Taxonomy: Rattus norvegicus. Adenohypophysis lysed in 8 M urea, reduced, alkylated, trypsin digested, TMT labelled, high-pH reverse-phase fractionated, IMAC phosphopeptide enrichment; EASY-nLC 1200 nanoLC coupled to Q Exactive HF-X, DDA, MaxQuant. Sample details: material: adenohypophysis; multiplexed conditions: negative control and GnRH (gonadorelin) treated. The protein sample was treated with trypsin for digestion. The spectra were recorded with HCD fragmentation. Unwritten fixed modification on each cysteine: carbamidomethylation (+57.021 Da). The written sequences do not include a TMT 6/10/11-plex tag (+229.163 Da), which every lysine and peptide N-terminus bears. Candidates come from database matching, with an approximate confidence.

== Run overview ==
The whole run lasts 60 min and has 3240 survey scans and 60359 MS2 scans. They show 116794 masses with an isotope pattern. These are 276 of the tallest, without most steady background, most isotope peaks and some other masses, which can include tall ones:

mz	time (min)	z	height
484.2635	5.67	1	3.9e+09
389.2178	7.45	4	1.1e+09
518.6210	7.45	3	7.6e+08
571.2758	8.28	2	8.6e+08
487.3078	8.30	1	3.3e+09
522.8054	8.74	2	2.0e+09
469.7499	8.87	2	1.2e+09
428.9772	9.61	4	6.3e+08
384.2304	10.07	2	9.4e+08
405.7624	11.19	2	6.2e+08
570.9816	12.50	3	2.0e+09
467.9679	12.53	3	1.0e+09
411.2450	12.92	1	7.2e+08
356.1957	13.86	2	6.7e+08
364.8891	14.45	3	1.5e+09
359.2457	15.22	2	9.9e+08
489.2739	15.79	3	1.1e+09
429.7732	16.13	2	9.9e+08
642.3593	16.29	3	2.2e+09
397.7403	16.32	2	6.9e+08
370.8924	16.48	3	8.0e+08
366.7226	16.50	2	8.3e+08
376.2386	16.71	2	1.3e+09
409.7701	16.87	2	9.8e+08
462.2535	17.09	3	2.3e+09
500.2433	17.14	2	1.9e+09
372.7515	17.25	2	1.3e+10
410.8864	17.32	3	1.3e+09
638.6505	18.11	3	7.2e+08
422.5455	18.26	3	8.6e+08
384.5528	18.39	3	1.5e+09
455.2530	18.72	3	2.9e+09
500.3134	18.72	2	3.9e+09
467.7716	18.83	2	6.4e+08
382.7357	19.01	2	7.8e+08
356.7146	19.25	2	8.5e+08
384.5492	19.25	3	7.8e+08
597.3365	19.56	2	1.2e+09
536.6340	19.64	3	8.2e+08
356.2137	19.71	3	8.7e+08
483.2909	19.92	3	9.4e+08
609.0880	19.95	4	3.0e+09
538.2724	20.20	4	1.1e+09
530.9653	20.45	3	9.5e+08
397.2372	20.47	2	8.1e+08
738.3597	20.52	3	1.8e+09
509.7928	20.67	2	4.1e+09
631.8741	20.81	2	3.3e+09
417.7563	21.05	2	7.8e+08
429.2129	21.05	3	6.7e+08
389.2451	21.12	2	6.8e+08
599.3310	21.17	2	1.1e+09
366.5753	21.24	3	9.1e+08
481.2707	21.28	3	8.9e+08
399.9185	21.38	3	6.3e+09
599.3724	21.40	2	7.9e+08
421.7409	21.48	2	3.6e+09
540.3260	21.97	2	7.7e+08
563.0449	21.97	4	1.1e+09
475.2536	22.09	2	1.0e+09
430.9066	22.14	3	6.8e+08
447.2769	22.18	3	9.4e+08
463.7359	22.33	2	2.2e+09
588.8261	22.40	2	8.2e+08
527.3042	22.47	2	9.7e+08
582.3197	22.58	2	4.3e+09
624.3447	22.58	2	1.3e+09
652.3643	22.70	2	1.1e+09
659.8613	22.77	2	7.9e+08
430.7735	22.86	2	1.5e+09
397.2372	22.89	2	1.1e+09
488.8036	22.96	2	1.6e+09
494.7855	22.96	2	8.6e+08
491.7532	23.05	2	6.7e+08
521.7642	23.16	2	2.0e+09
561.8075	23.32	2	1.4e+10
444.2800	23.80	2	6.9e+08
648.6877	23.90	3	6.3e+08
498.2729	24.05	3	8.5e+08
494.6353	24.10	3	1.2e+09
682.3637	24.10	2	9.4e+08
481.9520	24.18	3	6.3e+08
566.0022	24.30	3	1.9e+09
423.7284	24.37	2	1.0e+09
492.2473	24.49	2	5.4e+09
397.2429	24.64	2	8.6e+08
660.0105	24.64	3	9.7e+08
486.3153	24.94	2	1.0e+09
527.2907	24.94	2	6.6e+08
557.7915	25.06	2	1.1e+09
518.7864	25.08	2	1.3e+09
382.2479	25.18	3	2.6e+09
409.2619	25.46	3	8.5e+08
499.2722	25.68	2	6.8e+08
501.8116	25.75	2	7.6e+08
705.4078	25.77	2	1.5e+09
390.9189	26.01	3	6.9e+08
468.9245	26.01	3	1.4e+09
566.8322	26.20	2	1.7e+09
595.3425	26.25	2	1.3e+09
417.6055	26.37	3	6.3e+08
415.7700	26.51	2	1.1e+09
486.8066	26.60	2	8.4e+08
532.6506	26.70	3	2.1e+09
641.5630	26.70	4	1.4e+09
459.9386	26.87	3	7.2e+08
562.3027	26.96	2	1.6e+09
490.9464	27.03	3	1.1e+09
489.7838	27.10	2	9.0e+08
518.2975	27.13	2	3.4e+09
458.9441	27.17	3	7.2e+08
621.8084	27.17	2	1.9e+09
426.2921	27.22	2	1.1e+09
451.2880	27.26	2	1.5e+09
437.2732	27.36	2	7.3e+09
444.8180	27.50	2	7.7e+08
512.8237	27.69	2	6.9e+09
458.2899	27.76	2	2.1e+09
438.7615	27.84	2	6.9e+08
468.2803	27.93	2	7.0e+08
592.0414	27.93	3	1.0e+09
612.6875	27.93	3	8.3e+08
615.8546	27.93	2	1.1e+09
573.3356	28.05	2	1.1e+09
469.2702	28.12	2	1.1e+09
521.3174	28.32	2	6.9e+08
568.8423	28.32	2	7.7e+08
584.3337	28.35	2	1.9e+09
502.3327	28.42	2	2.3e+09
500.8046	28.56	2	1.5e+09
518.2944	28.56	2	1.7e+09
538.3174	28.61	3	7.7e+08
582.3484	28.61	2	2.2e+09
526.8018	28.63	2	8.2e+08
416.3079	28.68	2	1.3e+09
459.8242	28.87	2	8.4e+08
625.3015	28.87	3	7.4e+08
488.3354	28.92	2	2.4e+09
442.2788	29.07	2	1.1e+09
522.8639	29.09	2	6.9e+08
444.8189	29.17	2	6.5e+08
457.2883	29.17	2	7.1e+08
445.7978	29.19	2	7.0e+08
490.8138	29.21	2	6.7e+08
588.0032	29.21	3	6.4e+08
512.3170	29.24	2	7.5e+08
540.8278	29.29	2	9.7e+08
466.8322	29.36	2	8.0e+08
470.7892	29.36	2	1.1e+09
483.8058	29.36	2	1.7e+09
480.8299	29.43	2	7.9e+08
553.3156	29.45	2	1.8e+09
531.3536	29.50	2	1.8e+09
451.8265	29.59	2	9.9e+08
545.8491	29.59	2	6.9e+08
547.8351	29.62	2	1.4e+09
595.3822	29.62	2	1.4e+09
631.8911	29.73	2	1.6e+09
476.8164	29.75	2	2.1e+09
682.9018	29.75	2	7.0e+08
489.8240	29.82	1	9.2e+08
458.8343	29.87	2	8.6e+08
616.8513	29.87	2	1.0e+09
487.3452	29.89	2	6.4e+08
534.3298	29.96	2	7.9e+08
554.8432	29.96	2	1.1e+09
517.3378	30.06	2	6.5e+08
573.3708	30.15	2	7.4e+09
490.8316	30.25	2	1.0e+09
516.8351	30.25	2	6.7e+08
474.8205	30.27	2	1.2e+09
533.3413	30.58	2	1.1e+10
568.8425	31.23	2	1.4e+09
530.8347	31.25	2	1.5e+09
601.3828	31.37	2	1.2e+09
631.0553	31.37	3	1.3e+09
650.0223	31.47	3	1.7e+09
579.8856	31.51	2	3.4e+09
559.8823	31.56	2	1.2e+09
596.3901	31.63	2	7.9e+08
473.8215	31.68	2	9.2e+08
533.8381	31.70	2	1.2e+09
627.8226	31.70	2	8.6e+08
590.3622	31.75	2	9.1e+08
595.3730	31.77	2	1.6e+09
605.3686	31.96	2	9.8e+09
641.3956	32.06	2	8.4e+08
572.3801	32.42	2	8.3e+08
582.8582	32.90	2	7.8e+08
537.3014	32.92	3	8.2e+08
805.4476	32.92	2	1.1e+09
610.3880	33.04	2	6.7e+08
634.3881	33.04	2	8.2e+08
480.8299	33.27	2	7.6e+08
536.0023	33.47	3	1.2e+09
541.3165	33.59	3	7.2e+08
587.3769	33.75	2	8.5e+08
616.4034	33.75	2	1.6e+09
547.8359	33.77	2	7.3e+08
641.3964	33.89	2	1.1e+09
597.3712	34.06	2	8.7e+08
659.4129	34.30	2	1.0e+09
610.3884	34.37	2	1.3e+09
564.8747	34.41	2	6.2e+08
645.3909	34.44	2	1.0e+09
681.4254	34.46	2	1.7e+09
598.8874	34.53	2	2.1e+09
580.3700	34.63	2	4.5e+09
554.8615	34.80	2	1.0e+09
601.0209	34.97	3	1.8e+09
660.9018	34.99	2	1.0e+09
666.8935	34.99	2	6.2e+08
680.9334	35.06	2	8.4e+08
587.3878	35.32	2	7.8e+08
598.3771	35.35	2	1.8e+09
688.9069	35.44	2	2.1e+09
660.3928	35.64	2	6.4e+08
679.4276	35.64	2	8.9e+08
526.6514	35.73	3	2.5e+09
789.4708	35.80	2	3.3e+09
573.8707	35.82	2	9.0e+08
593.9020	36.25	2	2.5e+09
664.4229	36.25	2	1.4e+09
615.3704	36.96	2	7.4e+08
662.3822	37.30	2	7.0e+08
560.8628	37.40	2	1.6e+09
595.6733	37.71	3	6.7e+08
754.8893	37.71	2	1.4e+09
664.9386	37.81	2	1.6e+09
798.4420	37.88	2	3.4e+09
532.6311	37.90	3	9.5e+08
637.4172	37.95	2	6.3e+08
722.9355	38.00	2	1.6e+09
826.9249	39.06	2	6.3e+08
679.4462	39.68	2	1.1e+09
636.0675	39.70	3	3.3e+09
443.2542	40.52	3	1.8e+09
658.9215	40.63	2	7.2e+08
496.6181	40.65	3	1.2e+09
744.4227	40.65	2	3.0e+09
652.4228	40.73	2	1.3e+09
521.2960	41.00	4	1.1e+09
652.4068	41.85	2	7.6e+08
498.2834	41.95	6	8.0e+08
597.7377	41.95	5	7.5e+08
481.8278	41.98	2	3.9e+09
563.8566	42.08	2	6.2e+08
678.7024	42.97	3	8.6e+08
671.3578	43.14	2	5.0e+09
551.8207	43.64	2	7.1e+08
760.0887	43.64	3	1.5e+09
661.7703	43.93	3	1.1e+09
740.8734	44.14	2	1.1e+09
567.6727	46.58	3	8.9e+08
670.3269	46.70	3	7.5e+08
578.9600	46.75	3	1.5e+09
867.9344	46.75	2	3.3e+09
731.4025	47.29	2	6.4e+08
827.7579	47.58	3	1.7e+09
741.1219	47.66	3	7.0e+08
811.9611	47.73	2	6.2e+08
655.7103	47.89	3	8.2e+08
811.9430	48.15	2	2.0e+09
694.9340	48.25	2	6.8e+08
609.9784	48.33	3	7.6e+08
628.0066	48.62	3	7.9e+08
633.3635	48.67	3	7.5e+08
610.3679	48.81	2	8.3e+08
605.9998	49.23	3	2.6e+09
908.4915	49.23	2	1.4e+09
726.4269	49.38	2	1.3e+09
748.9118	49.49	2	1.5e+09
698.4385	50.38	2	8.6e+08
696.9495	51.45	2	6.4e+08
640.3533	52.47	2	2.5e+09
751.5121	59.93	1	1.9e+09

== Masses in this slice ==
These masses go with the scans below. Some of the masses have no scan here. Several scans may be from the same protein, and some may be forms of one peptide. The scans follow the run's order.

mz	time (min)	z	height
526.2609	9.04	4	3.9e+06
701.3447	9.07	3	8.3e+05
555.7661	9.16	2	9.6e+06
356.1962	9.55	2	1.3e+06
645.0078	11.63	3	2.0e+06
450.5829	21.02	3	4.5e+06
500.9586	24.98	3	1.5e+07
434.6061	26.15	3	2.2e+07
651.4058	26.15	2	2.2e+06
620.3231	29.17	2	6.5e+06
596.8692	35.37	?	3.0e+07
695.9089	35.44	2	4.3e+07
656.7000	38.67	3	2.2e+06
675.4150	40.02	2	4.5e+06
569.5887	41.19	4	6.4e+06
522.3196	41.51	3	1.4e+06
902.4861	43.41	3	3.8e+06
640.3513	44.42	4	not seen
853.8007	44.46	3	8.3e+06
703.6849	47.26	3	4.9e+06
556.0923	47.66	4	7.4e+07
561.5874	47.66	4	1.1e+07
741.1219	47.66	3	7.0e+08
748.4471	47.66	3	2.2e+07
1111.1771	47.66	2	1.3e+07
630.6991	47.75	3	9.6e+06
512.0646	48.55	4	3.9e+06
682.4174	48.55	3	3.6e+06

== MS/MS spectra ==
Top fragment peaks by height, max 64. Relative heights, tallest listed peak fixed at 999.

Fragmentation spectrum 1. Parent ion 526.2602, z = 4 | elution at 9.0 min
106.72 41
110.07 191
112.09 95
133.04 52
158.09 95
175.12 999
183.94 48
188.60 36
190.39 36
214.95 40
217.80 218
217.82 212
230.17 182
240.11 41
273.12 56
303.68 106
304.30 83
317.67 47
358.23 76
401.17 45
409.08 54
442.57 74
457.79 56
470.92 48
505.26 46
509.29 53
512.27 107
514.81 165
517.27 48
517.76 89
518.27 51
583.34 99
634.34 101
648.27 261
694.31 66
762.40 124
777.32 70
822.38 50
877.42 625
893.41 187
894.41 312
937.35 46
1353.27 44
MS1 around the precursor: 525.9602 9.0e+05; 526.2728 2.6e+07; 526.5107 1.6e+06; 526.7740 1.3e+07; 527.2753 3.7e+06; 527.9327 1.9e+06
Top hit: TKPENHCEPCSER 0.99
Fragment ions:
110.07	Imm-H
112.09	Imm-R-NH3
133.04	Imm-C(cam)
158.09	y1-NH3
175.12	y1
230.17	whole tag
442.57	b7+++
457.79	b4++
514.81	b5++
583.34	b6++
648.27	y5
777.32	y6
937.35	y7

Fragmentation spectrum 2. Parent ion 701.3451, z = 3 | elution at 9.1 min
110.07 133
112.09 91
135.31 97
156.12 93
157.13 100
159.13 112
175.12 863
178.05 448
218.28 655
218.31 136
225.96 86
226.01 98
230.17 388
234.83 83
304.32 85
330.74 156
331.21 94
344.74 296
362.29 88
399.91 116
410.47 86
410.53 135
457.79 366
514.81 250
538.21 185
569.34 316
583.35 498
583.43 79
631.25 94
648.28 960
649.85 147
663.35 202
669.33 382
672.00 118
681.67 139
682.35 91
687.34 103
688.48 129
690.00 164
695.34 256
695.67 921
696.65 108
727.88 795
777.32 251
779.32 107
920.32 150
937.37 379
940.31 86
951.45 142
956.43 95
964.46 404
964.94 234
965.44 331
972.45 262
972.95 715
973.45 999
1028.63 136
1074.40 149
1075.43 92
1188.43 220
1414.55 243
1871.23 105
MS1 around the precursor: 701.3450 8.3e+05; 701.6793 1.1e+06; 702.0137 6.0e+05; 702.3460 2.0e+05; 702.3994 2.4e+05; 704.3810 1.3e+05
The same neutral mass as scan 1, in a different charge state and at about the same time. Recurring here: that scan's b4++, b5++, b6++, y1, y5, y6 and y7.
Top hit: TKPENHCEPCSER 0.99
Fragment ions:
110.07	Imm-H
112.09	Imm-R-NH3
175.12	y1
230.17	whole tag
331.21	b1
344.74	b2++
457.79	b4++
514.81	b5++
583.35	b6++
631.25	y5-NH3
648.28	y5
663.35	b7++
688.48	b2
695.34	prec-H2O+++
695.67	prec-NH3+++
727.88	b8++
777.32	y6
920.32	y7-NH3
937.37	y7
964.46	b12++
1028.63	b5
1074.40	y8
1188.43	y9
1414.55	y11

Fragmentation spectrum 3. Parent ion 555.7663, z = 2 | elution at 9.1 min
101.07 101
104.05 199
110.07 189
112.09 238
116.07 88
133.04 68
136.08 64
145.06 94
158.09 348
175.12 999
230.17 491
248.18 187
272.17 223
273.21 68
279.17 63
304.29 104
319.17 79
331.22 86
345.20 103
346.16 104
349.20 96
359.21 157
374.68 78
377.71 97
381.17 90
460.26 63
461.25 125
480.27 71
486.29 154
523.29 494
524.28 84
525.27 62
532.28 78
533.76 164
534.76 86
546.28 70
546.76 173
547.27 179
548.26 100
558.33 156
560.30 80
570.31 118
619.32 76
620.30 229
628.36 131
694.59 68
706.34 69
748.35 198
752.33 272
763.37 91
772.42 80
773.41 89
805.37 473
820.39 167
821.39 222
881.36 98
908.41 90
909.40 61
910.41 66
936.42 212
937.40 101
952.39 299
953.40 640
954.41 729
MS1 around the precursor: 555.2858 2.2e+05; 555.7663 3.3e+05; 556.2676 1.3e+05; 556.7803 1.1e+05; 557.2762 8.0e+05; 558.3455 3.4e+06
Top hit: ETCQGMR 0.98
Fragment ions:
101.07	Imm-Q
104.05	Imm-M
112.09	Imm-R-NH3
133.04	Imm-C(cam)
158.09	y1-NH3
175.12	y1
230.17	whole tag
331.22	a1
346.16	y3-NH3
359.21	b1
460.26	b2
546.76	prec-H2O++
547.27	prec-H2O++ iso1
748.35	b4
752.33	y6
805.37	b5
908.41	a6
936.42	b6

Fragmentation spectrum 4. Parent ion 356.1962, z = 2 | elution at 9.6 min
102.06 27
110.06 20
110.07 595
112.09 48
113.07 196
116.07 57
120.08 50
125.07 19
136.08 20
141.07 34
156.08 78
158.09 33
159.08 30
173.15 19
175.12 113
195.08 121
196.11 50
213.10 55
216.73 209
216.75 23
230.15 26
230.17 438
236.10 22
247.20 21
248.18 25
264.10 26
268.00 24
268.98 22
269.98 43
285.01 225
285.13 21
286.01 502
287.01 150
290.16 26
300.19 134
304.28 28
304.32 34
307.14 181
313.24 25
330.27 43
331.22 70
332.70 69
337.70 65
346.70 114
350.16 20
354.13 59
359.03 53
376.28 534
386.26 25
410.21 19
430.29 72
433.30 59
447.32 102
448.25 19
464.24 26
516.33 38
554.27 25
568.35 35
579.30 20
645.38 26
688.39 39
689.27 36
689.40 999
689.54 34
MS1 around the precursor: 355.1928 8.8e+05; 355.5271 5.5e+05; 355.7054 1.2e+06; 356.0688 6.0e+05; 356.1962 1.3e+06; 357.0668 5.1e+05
Top hit: no reliable match

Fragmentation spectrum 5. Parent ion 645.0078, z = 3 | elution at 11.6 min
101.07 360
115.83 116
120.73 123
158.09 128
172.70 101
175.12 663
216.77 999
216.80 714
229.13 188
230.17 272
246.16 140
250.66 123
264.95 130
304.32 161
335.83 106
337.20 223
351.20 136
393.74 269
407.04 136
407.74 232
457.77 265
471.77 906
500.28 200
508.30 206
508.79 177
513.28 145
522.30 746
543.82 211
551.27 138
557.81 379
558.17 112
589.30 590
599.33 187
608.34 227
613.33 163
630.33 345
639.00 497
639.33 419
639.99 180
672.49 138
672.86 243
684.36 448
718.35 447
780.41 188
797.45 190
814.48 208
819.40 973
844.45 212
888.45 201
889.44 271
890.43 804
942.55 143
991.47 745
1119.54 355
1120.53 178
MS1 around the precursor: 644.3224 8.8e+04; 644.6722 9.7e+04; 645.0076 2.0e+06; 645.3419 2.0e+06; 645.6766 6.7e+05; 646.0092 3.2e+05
Top hit: RNNSLQTATENTQAR 0.99
Fragment ions:
101.07	Imm-Q
158.09	y1-NH3
175.12	y1
229.13	y2-NH3
230.17	whole tag
246.16	y2
250.66	b2++
351.20	b4++
407.74	b5++
471.77	b6++
513.28	b7-H2O++
522.30	b7++
551.27	y10-H2O++
557.81	b8++
589.30	y5
599.33	b9-H2O++
608.34	b9++
639.00	prec-H2O+++
639.33	prec-NH3+++
672.86	b10++
684.36	b4-NH3
718.35	y6
780.41	b12++
797.45	b5-NH3
814.48	b5
819.40	y7
844.45	b13++
890.43	y8
942.55	b6
991.47	y9
1119.54	y10

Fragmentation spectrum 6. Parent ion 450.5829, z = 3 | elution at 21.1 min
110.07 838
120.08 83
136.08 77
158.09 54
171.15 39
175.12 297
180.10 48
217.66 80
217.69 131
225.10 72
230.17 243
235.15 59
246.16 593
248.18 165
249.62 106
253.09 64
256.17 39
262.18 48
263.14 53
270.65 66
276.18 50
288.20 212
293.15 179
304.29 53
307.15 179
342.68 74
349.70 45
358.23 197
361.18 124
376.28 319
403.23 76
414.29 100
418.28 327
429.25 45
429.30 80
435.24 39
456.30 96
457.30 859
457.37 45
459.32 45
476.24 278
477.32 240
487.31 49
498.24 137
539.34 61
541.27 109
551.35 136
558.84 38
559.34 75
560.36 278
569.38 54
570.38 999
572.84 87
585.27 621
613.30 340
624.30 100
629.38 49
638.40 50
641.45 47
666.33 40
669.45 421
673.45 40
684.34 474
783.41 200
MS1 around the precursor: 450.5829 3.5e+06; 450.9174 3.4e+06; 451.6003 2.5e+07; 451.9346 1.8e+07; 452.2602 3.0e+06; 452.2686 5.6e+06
Top hit: MDHLM[Oxidation]TK 0.90
Fragment ions:
110.07	Imm-H
230.17	whole tag
307.15	b3++
376.28	y1
429.25	y5-NH3++
459.32	y2-H2O
476.24	b2
477.32	y2
560.36	y3-CH4SO
613.30	b3
673.45	y4-CH4SO

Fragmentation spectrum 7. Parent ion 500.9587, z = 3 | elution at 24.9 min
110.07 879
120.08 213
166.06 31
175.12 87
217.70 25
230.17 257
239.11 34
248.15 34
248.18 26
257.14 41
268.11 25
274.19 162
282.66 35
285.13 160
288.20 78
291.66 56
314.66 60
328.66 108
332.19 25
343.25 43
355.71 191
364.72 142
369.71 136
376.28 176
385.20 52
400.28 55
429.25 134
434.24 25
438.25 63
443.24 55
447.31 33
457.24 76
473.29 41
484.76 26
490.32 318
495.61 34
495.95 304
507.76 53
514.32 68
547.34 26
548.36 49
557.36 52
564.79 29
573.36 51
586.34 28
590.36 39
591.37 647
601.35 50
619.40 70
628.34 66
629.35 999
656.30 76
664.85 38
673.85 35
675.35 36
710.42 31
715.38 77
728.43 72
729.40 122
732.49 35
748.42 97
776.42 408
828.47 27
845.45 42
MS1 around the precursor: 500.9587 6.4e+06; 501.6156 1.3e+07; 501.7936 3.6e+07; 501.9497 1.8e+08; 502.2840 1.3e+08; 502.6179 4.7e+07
Top hit: CEHLLATAK 0.99
Fragment ions:
110.07	Imm-H
230.17	whole tag
328.66	b3++
376.28	y1
385.20	b4++
447.31	y2
548.36	y3
619.40	y4
656.30	b3
732.49	y5
Likely also present: LGNDFHTNK (3+, m/z 501.95): b2 400.28, y2 490.32, b3 514.32, y3 591.37, b4 629.35, y4 728.43, b5 776.42

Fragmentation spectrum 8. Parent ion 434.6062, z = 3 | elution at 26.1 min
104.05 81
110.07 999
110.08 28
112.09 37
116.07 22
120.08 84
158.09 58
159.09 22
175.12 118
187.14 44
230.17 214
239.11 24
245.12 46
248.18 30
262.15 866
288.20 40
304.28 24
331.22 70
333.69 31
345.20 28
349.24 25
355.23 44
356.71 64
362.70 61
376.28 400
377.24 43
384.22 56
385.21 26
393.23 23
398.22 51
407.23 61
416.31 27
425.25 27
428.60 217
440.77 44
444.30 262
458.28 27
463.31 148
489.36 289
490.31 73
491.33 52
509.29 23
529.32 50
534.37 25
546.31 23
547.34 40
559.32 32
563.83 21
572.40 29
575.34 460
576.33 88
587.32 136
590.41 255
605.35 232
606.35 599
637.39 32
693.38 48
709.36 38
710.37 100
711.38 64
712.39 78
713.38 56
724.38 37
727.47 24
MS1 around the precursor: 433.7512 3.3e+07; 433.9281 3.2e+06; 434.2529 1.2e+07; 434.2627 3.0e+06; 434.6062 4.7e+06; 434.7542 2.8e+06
Top hit: TIMHTIK 0.98
Fragment ions:
104.05	Imm-M
110.07	Imm-H
230.17	whole tag
239.11	internal-HT
331.22	b1
355.23	y4-H2O++
356.71	b4++
376.28	y1
398.22	b5-H2O++
407.23	b5++
416.31	a2
428.60	prec-H2O+++
444.30	b2
489.36	y2
547.34	a3
572.40	y3-H2O
575.34	b3
590.41	y3
727.47	y4

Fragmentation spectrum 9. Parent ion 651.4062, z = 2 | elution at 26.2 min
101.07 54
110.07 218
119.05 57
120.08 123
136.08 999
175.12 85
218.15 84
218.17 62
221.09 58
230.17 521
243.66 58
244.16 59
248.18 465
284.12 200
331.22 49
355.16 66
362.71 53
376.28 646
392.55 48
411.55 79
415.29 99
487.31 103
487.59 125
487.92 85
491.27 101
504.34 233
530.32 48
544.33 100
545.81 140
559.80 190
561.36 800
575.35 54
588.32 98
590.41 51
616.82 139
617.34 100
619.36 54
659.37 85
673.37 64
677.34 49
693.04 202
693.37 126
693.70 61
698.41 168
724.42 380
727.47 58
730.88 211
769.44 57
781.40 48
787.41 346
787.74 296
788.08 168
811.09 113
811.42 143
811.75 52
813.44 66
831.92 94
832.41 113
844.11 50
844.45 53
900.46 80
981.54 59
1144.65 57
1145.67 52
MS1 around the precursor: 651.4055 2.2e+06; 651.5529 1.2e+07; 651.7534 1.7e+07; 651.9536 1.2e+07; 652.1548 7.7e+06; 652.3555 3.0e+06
The same neutral mass as scan 8, at another charge and at about the same time. Recurring here: that scan's b1, b3, y1, y3 and y4.
Top hit: TIMHTIK 0.85; TMIHTIK 0.05
More than one sequence is compatible with the scan.
Fragment ions, assuming the first:
110.07	Imm-H
230.17	whole tag
331.22	b1
376.28	y1
575.35	b3
590.41	y3
727.47	y4
813.44	b5

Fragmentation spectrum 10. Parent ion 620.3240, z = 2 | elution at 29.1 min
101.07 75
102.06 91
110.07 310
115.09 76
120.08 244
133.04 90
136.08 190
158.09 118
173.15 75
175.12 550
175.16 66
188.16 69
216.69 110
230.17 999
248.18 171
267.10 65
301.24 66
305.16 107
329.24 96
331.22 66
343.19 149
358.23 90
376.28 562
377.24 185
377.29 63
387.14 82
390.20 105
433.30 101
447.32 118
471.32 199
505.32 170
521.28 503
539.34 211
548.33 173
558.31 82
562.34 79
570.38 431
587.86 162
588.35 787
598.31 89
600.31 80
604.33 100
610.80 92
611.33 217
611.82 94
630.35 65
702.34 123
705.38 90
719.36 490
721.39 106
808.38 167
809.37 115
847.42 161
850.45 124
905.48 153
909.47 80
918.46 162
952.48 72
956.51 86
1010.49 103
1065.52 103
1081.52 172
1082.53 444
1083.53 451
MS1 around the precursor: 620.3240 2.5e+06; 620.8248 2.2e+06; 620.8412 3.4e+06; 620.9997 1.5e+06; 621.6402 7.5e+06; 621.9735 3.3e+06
Top hit: CTLDQAFR 0.99
Fragment ions:
101.07	Imm-Q
120.08	Imm-F
133.04	Imm-C(cam)
158.09	y1-NH3
175.12	y1
230.17	whole tag
305.16	y2-NH3
390.20	b1
521.28	y4
604.33	b3
611.82	prec-NH3++
719.36	b4
847.42	b5
850.45	y7
918.46	b6
1065.52	b7

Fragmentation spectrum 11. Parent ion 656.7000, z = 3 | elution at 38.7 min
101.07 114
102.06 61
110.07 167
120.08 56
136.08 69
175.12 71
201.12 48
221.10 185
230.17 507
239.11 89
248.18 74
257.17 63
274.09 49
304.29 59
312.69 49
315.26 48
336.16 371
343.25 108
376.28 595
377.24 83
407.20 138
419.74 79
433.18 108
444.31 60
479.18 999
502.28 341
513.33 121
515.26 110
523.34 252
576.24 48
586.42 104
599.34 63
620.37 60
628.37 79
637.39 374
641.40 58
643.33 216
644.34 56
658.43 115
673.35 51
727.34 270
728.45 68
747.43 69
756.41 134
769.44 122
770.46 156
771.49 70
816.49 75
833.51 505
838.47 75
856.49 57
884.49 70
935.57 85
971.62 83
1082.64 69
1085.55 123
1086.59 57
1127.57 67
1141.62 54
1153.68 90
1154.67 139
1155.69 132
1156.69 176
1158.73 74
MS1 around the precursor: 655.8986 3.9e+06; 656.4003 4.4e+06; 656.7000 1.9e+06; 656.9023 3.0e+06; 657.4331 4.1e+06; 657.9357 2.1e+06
Top hit: LLQADAEDLEQHK 0.80
Fragment ions:
101.07	Imm-Q
102.06	Imm-E
110.07	Imm-H
230.17	whole tag
257.17	y2++
312.69	y3-NH3++
315.26	a1
343.25	b1
376.28	y1
513.33	y2
641.40	y3
770.46	b5
1085.55	b8
1127.57	y7
Likely also present: YSYLQQDLPDNPER (3+, m/z 656.33): y1 175.12, y4 515.26, b3 643.33, y6 727.34, b4 756.41

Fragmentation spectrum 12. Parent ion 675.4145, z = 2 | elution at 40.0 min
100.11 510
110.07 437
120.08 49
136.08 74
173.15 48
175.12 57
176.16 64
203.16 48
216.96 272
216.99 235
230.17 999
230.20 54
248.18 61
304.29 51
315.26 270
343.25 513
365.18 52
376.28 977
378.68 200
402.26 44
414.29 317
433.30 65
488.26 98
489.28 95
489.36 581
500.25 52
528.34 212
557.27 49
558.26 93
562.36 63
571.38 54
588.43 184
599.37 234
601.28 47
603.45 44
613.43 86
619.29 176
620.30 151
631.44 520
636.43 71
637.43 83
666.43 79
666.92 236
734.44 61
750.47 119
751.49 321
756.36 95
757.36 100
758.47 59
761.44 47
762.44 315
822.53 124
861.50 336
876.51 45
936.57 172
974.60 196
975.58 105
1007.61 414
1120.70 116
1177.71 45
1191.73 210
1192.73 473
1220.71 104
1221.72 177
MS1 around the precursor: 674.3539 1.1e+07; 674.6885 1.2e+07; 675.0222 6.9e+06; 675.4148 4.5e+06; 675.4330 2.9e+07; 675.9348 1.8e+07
Top hit: no reliable match
A peptide near this m/z would explain some peaks: IANAYVIK (2+, m/z 675.43): y1 376.28, b2 414.29, y2 489.36, b3 528.34, y3 588.43, b4 599.37, y4 751.49, b5 762.44, y5 822.53, b6 861.50, y6 936.57, y7 1007.61

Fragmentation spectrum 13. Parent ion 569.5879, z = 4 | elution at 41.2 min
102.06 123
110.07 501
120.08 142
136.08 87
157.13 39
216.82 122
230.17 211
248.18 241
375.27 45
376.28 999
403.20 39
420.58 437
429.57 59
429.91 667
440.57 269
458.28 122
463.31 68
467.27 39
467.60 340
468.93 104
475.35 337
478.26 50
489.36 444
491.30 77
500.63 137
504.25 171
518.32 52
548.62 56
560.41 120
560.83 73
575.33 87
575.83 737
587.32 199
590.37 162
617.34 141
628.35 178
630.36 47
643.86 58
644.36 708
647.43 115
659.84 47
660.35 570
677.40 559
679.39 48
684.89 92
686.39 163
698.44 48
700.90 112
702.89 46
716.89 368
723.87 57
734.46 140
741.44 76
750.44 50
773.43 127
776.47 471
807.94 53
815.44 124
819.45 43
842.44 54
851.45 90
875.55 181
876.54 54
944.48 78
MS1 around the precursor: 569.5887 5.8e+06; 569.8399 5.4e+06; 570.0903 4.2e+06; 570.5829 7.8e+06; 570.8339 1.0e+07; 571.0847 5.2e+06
Top hit: FSVDKDHLVVSDVK 0.99
Fragment ions:
110.07	Imm-H
120.08	Imm-F
230.17	whole tag
376.28	y1
429.91	b7+++
467.60	b8+++
475.35	y2
500.63	b9+++
518.32	b5++
575.83	b6++
590.37	y3
644.36	b7++
677.40	y4
700.90	b8++
741.44	b9-H2O++
750.44	b9++
776.47	y5
875.55	y6
Likely also present: IDEVEEM[Oxidation]LTNNR (3+, m/z 569.95): y3 403.20, y4 504.25, b3 587.32, y5 617.34, b4 686.39, b5 815.44, b6 944.48

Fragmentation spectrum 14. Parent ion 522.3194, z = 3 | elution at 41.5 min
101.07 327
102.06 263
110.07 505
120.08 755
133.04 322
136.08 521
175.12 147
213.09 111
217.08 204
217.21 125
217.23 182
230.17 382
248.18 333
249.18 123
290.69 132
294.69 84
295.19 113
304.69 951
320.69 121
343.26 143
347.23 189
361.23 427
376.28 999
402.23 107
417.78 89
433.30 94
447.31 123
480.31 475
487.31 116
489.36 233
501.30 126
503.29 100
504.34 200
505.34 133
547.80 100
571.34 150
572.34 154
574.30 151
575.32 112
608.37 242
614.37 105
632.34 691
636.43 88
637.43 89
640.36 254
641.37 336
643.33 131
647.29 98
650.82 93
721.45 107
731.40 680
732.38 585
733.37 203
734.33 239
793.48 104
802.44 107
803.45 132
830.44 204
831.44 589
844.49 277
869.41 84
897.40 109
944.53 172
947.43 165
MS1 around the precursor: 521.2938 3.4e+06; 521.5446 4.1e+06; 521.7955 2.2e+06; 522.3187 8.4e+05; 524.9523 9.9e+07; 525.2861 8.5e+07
Top hit: LHQLLVGAELSR 0.99
Fragment ions:
101.07	Imm-Q
102.06	Imm-E
110.07	Imm-H
175.12	y1
230.17	whole tag
304.69	b3++
343.26	b1
361.23	b4++
417.78	b5++
480.31	b2
487.31	b7-NH3++
575.32	y5
608.37	b3
632.34	y6
721.45	b4
844.49	y8

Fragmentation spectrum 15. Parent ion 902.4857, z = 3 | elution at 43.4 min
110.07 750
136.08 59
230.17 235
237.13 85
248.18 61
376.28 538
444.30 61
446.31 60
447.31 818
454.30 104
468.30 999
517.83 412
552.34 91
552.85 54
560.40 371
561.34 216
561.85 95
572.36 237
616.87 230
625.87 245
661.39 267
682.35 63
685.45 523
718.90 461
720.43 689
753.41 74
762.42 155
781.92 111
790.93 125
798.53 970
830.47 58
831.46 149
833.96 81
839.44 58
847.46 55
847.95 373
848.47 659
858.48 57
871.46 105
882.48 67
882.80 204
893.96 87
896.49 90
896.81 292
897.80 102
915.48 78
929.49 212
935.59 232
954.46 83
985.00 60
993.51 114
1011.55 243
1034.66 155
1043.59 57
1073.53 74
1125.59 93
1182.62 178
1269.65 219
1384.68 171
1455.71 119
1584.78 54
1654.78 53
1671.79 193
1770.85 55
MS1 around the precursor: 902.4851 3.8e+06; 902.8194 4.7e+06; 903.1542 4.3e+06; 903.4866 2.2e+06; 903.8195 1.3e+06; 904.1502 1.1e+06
Top hit: TLQIIHVSEADSGNYQCIAK 0.99
Fragment ions:
110.07	Imm-H
136.08	Imm-Y
230.17	whole tag
237.13	internal-HV
376.28	y1
444.30	b2
447.31	y2
468.30	b6++
517.83	b7++
552.34	b8-H2O++
560.40	y3
572.36	b3
616.87	b9-H2O++
625.87	b9++
661.39	b10++
685.45	b4
718.90	b11++
720.43	y4
753.41	b12-H2O++
762.42	b12++
781.92	b13-H2O++
790.93	b13++
798.53	b5
831.46	y5-NH3
839.44	b14-NH3++
847.95	b14++
896.81	prec-NH3+++
929.49	b15++
935.59	b6
954.46	y15++
985.00	b16-NH3++
993.51	b16++
1011.55	y6
1034.66	b7
1073.53	b17++
1125.59	y7
1182.62	y8
1269.65	y9
1384.68	y10
1455.71	y11
1671.79	y13
1770.85	y14

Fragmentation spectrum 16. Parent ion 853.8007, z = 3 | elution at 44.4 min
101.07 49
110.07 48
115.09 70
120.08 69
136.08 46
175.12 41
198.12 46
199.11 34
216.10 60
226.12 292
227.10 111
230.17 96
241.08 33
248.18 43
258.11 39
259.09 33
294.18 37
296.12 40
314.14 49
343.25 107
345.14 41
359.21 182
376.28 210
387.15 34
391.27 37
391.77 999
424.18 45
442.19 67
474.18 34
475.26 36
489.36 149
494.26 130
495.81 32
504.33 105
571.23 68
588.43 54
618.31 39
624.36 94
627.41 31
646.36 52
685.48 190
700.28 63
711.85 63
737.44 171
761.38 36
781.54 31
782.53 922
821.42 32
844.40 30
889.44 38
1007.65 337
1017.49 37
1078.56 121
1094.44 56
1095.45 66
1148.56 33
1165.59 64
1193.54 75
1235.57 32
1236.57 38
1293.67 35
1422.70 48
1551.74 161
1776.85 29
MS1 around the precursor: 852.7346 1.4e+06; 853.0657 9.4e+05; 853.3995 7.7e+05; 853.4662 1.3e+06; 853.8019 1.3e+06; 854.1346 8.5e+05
Top hit: EPPALDPESQEEPQPPVLK at M+1 0.99
Fragment ions:
101.07	Imm-Q
198.12	internal-PQ-CO
199.11	internal-PE-CO
216.10	internal-SQ
226.12	internal-PQ
227.10	internal-PE
230.17	whole tag
241.08	internal-EE-H2O
258.11	internal-QE
259.09	internal-EE
294.18	internal-PPV
296.12	internal-PES-H2O
314.14	internal-PES
343.25	y4++
345.14	internal-ESQ
359.21	b1
376.28	y1
387.15	internal-QEE
391.77	y5++
442.19	internal-PESQ
474.18	internal-ESQE
489.36	y2
494.26	internal-PPALD
495.81	y7-NH3++
504.33	y7++
571.23	internal-PESQE
588.43	y3
624.36	b4
685.48	y4
700.28	internal-PESQEE
737.44	b5
782.53	y5
1007.65	y7
1078.56	b8
1165.59	b9
1293.67	b10
1422.70	b11
1551.74	b12
1776.85	b14

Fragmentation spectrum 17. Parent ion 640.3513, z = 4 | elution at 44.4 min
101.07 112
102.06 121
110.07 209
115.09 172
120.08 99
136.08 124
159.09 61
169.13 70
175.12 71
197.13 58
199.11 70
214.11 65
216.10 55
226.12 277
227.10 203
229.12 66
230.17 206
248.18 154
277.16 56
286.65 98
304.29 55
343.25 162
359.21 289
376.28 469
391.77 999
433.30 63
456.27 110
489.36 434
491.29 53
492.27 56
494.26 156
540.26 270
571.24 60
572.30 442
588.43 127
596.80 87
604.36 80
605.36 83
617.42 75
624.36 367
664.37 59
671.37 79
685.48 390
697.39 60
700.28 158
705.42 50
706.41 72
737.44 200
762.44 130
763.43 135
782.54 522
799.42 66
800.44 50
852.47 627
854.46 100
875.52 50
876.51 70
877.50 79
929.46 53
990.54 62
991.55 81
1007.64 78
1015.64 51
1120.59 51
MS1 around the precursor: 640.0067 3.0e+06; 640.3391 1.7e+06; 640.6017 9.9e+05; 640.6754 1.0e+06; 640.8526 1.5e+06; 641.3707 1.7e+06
Top hit: EPPALDPESQEEPQPPVLK 0.99
Fragment ions:
101.07	Imm-Q
102.06	Imm-E
169.13	internal-PV-CO
197.13	internal-PV
199.11	internal-PE-CO
216.10	internal-SQ
226.12	internal-PQ
227.10	internal-PE
229.12	internal-LD
230.17	whole tag
343.25	y4++
359.21	b1
376.28	y1
391.77	y5++
456.27	b2
489.36	y2
494.26	internal-PPALD
571.24	internal-PESQE
588.43	y3
624.36	b4
685.48	y4
700.28	internal-PESQEE
737.44	b5
782.54	y5
852.47	b6
1007.64	y7

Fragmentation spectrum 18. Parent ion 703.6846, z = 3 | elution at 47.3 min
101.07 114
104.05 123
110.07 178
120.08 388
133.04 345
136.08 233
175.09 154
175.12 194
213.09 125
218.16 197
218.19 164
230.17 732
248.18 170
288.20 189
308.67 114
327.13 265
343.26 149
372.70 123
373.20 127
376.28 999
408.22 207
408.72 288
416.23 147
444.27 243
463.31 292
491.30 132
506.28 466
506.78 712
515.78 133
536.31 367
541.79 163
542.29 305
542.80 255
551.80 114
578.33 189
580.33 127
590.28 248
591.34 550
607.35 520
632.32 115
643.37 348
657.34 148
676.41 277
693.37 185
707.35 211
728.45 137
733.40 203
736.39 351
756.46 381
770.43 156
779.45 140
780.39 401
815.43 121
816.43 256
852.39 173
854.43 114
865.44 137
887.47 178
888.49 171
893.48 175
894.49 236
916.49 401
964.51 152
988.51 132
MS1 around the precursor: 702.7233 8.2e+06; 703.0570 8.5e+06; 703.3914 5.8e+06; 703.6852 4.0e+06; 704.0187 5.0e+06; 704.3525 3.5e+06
Top hit: LWNLCPDNMEACK 0.99
Fragment ions:
104.05	Imm-M
133.04	Imm-C(cam)
230.17	whole tag
327.13	internal-PDN
343.26	b1
376.28	y1
536.31	y2
607.35	y3
643.37	b3
736.39	y4
756.46	b4
888.49	a5
916.49	b5

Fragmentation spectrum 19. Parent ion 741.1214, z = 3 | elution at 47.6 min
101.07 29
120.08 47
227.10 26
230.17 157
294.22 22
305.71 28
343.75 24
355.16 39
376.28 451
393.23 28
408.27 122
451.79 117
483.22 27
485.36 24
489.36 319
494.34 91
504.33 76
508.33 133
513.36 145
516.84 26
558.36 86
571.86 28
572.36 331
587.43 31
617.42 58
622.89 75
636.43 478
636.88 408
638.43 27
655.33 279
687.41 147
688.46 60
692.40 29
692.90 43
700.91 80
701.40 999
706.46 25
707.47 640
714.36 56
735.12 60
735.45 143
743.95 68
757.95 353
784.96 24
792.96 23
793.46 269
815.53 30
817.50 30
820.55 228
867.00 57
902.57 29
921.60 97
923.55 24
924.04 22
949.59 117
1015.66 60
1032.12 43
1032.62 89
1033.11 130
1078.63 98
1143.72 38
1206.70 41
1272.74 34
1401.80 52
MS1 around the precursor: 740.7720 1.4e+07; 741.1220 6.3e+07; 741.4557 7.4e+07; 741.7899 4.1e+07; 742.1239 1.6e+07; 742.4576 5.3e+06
Top hit: KVESLQEEIAFLK 0.99
Fragment ions:
101.07	Imm-Q
120.08	Imm-F
230.17	whole tag
294.22	b1++
343.75	b2++
376.28	y1
408.27	b3++
451.79	b4++
489.36	y2
508.33	b5++
572.36	b6++
587.43	b1
636.43	y3
636.88	b7++
692.40	b8-H2O++
692.90	b8-NH3++
701.40	b8++
707.47	y4
735.12	prec-H2O+++
735.45	prec-NH3+++
757.95	b9++
784.96	b10-NH3++
793.46	b10++
815.53	b3
820.55	y5
867.00	b11++
902.57	b4
923.55	b12++
949.59	y6
1015.66	b5
1078.63	y7
1143.72	b6
1206.70	y8
1401.80	b8

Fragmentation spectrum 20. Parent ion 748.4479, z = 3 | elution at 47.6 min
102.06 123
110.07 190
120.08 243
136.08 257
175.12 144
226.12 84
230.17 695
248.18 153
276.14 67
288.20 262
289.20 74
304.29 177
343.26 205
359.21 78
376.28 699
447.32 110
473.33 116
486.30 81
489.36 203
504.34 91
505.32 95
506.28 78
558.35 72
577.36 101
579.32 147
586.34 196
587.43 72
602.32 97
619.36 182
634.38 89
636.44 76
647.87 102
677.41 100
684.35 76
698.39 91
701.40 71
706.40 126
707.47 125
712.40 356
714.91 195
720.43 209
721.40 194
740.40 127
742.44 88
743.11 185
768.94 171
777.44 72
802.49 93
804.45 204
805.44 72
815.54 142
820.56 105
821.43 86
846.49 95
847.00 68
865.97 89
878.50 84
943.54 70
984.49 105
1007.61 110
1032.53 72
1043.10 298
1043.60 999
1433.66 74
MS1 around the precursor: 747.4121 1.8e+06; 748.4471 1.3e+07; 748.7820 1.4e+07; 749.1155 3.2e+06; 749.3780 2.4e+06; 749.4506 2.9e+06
Relative to scan 19, the neutral mass is about 21.98 Da heavier. The peaks in common include that scan's b1, b3, y1, y2, y3, y4 and y5. Shifted by that mass, divided by the ion's charge: that scan's b8++ to 712.40, b9++ to 768.94, b10++ to 804.45.
Top hit: KVESLQEEIAFLK with a sodium ion in place of a proton (+21.982 Da) (unlocalised) 0.90
Fragment ions:
102.06	Imm-E
120.08	Imm-F
230.17	whole tag
376.28	y1
486.30	y6++
489.36	y2
587.43	b1
636.44	y3
706.40	y10-NH3++
707.47	y4
712.40	b8++
714.91	y10++
742.44	prec-H2O+++
768.94	b9++
804.45	b10++
815.54	b3
820.56	y5

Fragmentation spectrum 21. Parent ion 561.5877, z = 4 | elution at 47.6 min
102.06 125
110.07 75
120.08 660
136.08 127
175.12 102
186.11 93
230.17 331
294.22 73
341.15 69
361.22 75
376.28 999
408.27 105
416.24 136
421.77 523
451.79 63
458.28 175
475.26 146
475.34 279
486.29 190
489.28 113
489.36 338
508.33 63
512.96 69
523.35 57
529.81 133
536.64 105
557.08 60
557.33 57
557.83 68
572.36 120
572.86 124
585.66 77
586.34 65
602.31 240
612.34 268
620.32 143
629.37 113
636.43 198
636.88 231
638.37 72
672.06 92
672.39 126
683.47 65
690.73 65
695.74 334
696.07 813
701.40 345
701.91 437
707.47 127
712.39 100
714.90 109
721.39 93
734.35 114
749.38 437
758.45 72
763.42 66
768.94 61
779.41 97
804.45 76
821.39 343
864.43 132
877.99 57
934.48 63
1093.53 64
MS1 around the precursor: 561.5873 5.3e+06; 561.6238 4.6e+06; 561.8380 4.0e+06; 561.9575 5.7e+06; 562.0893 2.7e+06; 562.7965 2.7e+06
The same neutral mass as scan 20, in a different charge state and at about the same time. Shared peaks include that scan's b9++, b10++, y1, y2, y3, y4, y6++ and y10++.
Top hit: KVESLQEEIAFLK and a sodium ion in place of a proton (+21.982 Da), position not fixed by the fragments 0.90
Fragment ions:
102.06	Imm-E
120.08	Imm-F
230.17	whole tag
294.22	b1++
376.28	y1
408.27	b3++
451.79	b4++
486.29	y6++
489.36	y2
508.33	b5++
557.08	prec-H2O++++
557.33	prec-NH3++++
572.36	b6++
572.86	b6++ iso1
636.43	y3
636.88	b7++
707.47	y4
712.39	b8++
714.90	y10++
768.94	b9++
804.45	b10++
877.99	b11++

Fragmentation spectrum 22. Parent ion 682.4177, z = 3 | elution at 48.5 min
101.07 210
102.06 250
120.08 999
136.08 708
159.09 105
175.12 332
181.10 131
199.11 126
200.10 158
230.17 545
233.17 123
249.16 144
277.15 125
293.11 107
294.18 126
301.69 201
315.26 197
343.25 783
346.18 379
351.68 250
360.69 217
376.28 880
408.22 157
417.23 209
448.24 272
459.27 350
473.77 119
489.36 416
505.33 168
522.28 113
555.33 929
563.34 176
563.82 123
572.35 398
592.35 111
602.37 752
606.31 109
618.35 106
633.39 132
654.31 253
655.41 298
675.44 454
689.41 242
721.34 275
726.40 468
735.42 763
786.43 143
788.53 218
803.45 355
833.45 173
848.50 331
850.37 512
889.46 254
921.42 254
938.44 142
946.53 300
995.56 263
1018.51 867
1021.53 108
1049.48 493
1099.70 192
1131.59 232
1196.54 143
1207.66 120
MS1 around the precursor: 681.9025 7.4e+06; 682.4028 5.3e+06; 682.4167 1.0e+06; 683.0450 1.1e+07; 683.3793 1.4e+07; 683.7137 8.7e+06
Top hit: HDHTLIPTILWLK 0.99
Fragment ions:
159.09	Imm-W
230.17	whole tag
351.68	b4-H2O++
360.69	b4++
376.28	y1
408.22	b5-H2O++
417.23	b5++
473.77	b6++
489.36	y2
563.82	b8-H2O++
675.44	y3
788.53	y4
833.45	b5
946.53	b6
1099.70	y7

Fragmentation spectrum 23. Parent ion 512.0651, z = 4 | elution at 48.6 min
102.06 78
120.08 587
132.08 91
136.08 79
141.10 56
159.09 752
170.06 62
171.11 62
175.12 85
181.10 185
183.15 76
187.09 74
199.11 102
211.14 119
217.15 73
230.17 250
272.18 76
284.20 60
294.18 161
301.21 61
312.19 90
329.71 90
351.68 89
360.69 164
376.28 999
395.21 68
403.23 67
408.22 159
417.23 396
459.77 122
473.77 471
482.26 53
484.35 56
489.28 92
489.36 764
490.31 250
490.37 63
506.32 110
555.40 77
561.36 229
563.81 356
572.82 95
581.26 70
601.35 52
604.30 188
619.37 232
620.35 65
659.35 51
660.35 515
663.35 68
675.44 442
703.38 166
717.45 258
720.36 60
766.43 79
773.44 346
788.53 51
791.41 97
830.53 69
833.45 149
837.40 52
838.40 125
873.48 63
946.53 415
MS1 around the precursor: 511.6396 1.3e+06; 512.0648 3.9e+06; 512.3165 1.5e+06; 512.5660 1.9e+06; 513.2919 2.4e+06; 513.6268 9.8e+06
The same neutral mass as scan 22, in a different charge state and at about the same time. Shared peaks include that scan's b5, b5++, b6, b6++, y1, y2, y3 and y4.
Top hit: HDHTLIPTILWLK 0.99
Fragment ions:
159.09	Imm-W
171.11	internal-PT-CO
181.10	internal-PT-H2O
183.15	internal-IP-CO
199.11	internal-PT
211.14	internal-IP
230.17	whole tag
294.18	internal-IPT-H2O
312.19	internal-IPT
329.71	y3-NH3++
351.68	b4-H2O++
360.69	b4++
376.28	y1
408.22	b5-H2O++
417.23	b5++
473.77	b6++
482.26	b2
489.36	y2
563.81	b8-H2O++
572.82	b8++
620.35	b9-H2O++
675.44	y3
788.53	y4
833.45	b5
946.53	b6
Likely also present: FLAVGLVDNTVR (3+, m/z 511.64): y1 175.12, y4 489.28, b3 561.36, y5 604.30, y6 703.38, b5 717.45, b6 830.53, y8 873.48

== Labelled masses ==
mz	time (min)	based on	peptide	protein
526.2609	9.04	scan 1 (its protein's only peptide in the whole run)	TKPENHCEPCSER	VEGF164 protein (Q91Y68) (rests on one peptide)
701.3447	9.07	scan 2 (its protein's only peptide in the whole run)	TKPENHCEPCSER	VEGF164 protein (Q91Y68) (rests on one peptide)
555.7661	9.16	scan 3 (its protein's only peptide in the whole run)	ETCQGMR	Polr2b (rests on one peptide)
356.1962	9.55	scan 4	unknown	-
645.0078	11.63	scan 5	RNNSLQTATENTQAR	Fkbp15
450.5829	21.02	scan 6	MDHLM[Oxidation]TK	Fkbp15
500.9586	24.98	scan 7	CEHLLATAK	Fkbp15
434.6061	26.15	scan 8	TIMHTIK	Fkbp15
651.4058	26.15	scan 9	TIMHTIK	Fkbp15
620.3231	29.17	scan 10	CTLDQAFR	Thoc1
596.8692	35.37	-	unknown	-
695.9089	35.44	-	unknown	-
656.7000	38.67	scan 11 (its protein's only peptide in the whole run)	LLQADAEDLEQHK (uncertain)	Cntrl, if the peptide is right (rests on one peptide)
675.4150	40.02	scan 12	unknown	-
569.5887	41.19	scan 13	FSVDKDHLVVSDVK	Nrcam
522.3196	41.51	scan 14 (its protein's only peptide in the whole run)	LHQLLVGAELSR	Zcchc18 (rests on one peptide)
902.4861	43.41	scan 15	TLQIIHVSEADSGNYQCIAK	Nrcam
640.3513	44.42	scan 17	EPPALDPESQEEPQPPVLK	Fkbp15
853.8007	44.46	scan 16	EPPALDPESQEEPQPPVLK at M+1	Fkbp15
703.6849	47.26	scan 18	LWNLCPDNMEACK	Thoc1
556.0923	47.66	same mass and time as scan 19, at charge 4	KVESLQEEIAFLK	Vim
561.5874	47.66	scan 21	KVESLQEEIAFLK and a sodium ion in place of a proton (+21.982 Da), position not fixed by the fragments	Vim
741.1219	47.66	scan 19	KVESLQEEIAFLK	Vim
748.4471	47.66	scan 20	KVESLQEEIAFLK with a sodium ion in place of a proton (+21.982 Da) (unlocalised)	Vim
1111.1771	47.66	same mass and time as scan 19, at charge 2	KVESLQEEIAFLK	Vim
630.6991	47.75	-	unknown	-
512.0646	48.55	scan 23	HDHTLIPTILWLK	Nrcam
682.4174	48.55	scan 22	HDHTLIPTILWLK	Nrcam

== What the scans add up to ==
- Scans 5, 6, 7, 8, 9, 16 and 17: 5 peptides of peptidylprolyl isomerase (Fkbp15, A0A8I6A7U0). These scans cover residues 530-536, 616-630, 809-817, 914-920 and 1103-1121 of its 1215 residues.
- Scans 10 and 18: 2 peptides of THO complex subunit 1 (Thoc1, A0ABK0LAE4). These scans cover residues 67-74 and 459-471 of its 675 residues.
- Scans 13, 15, 22 and 23: 3 peptides of Neuronal cell adhesion molecule (Nrcam, P97686). These scans cover residues 324-343, 571-583 and 594-607 of its 1214 residues.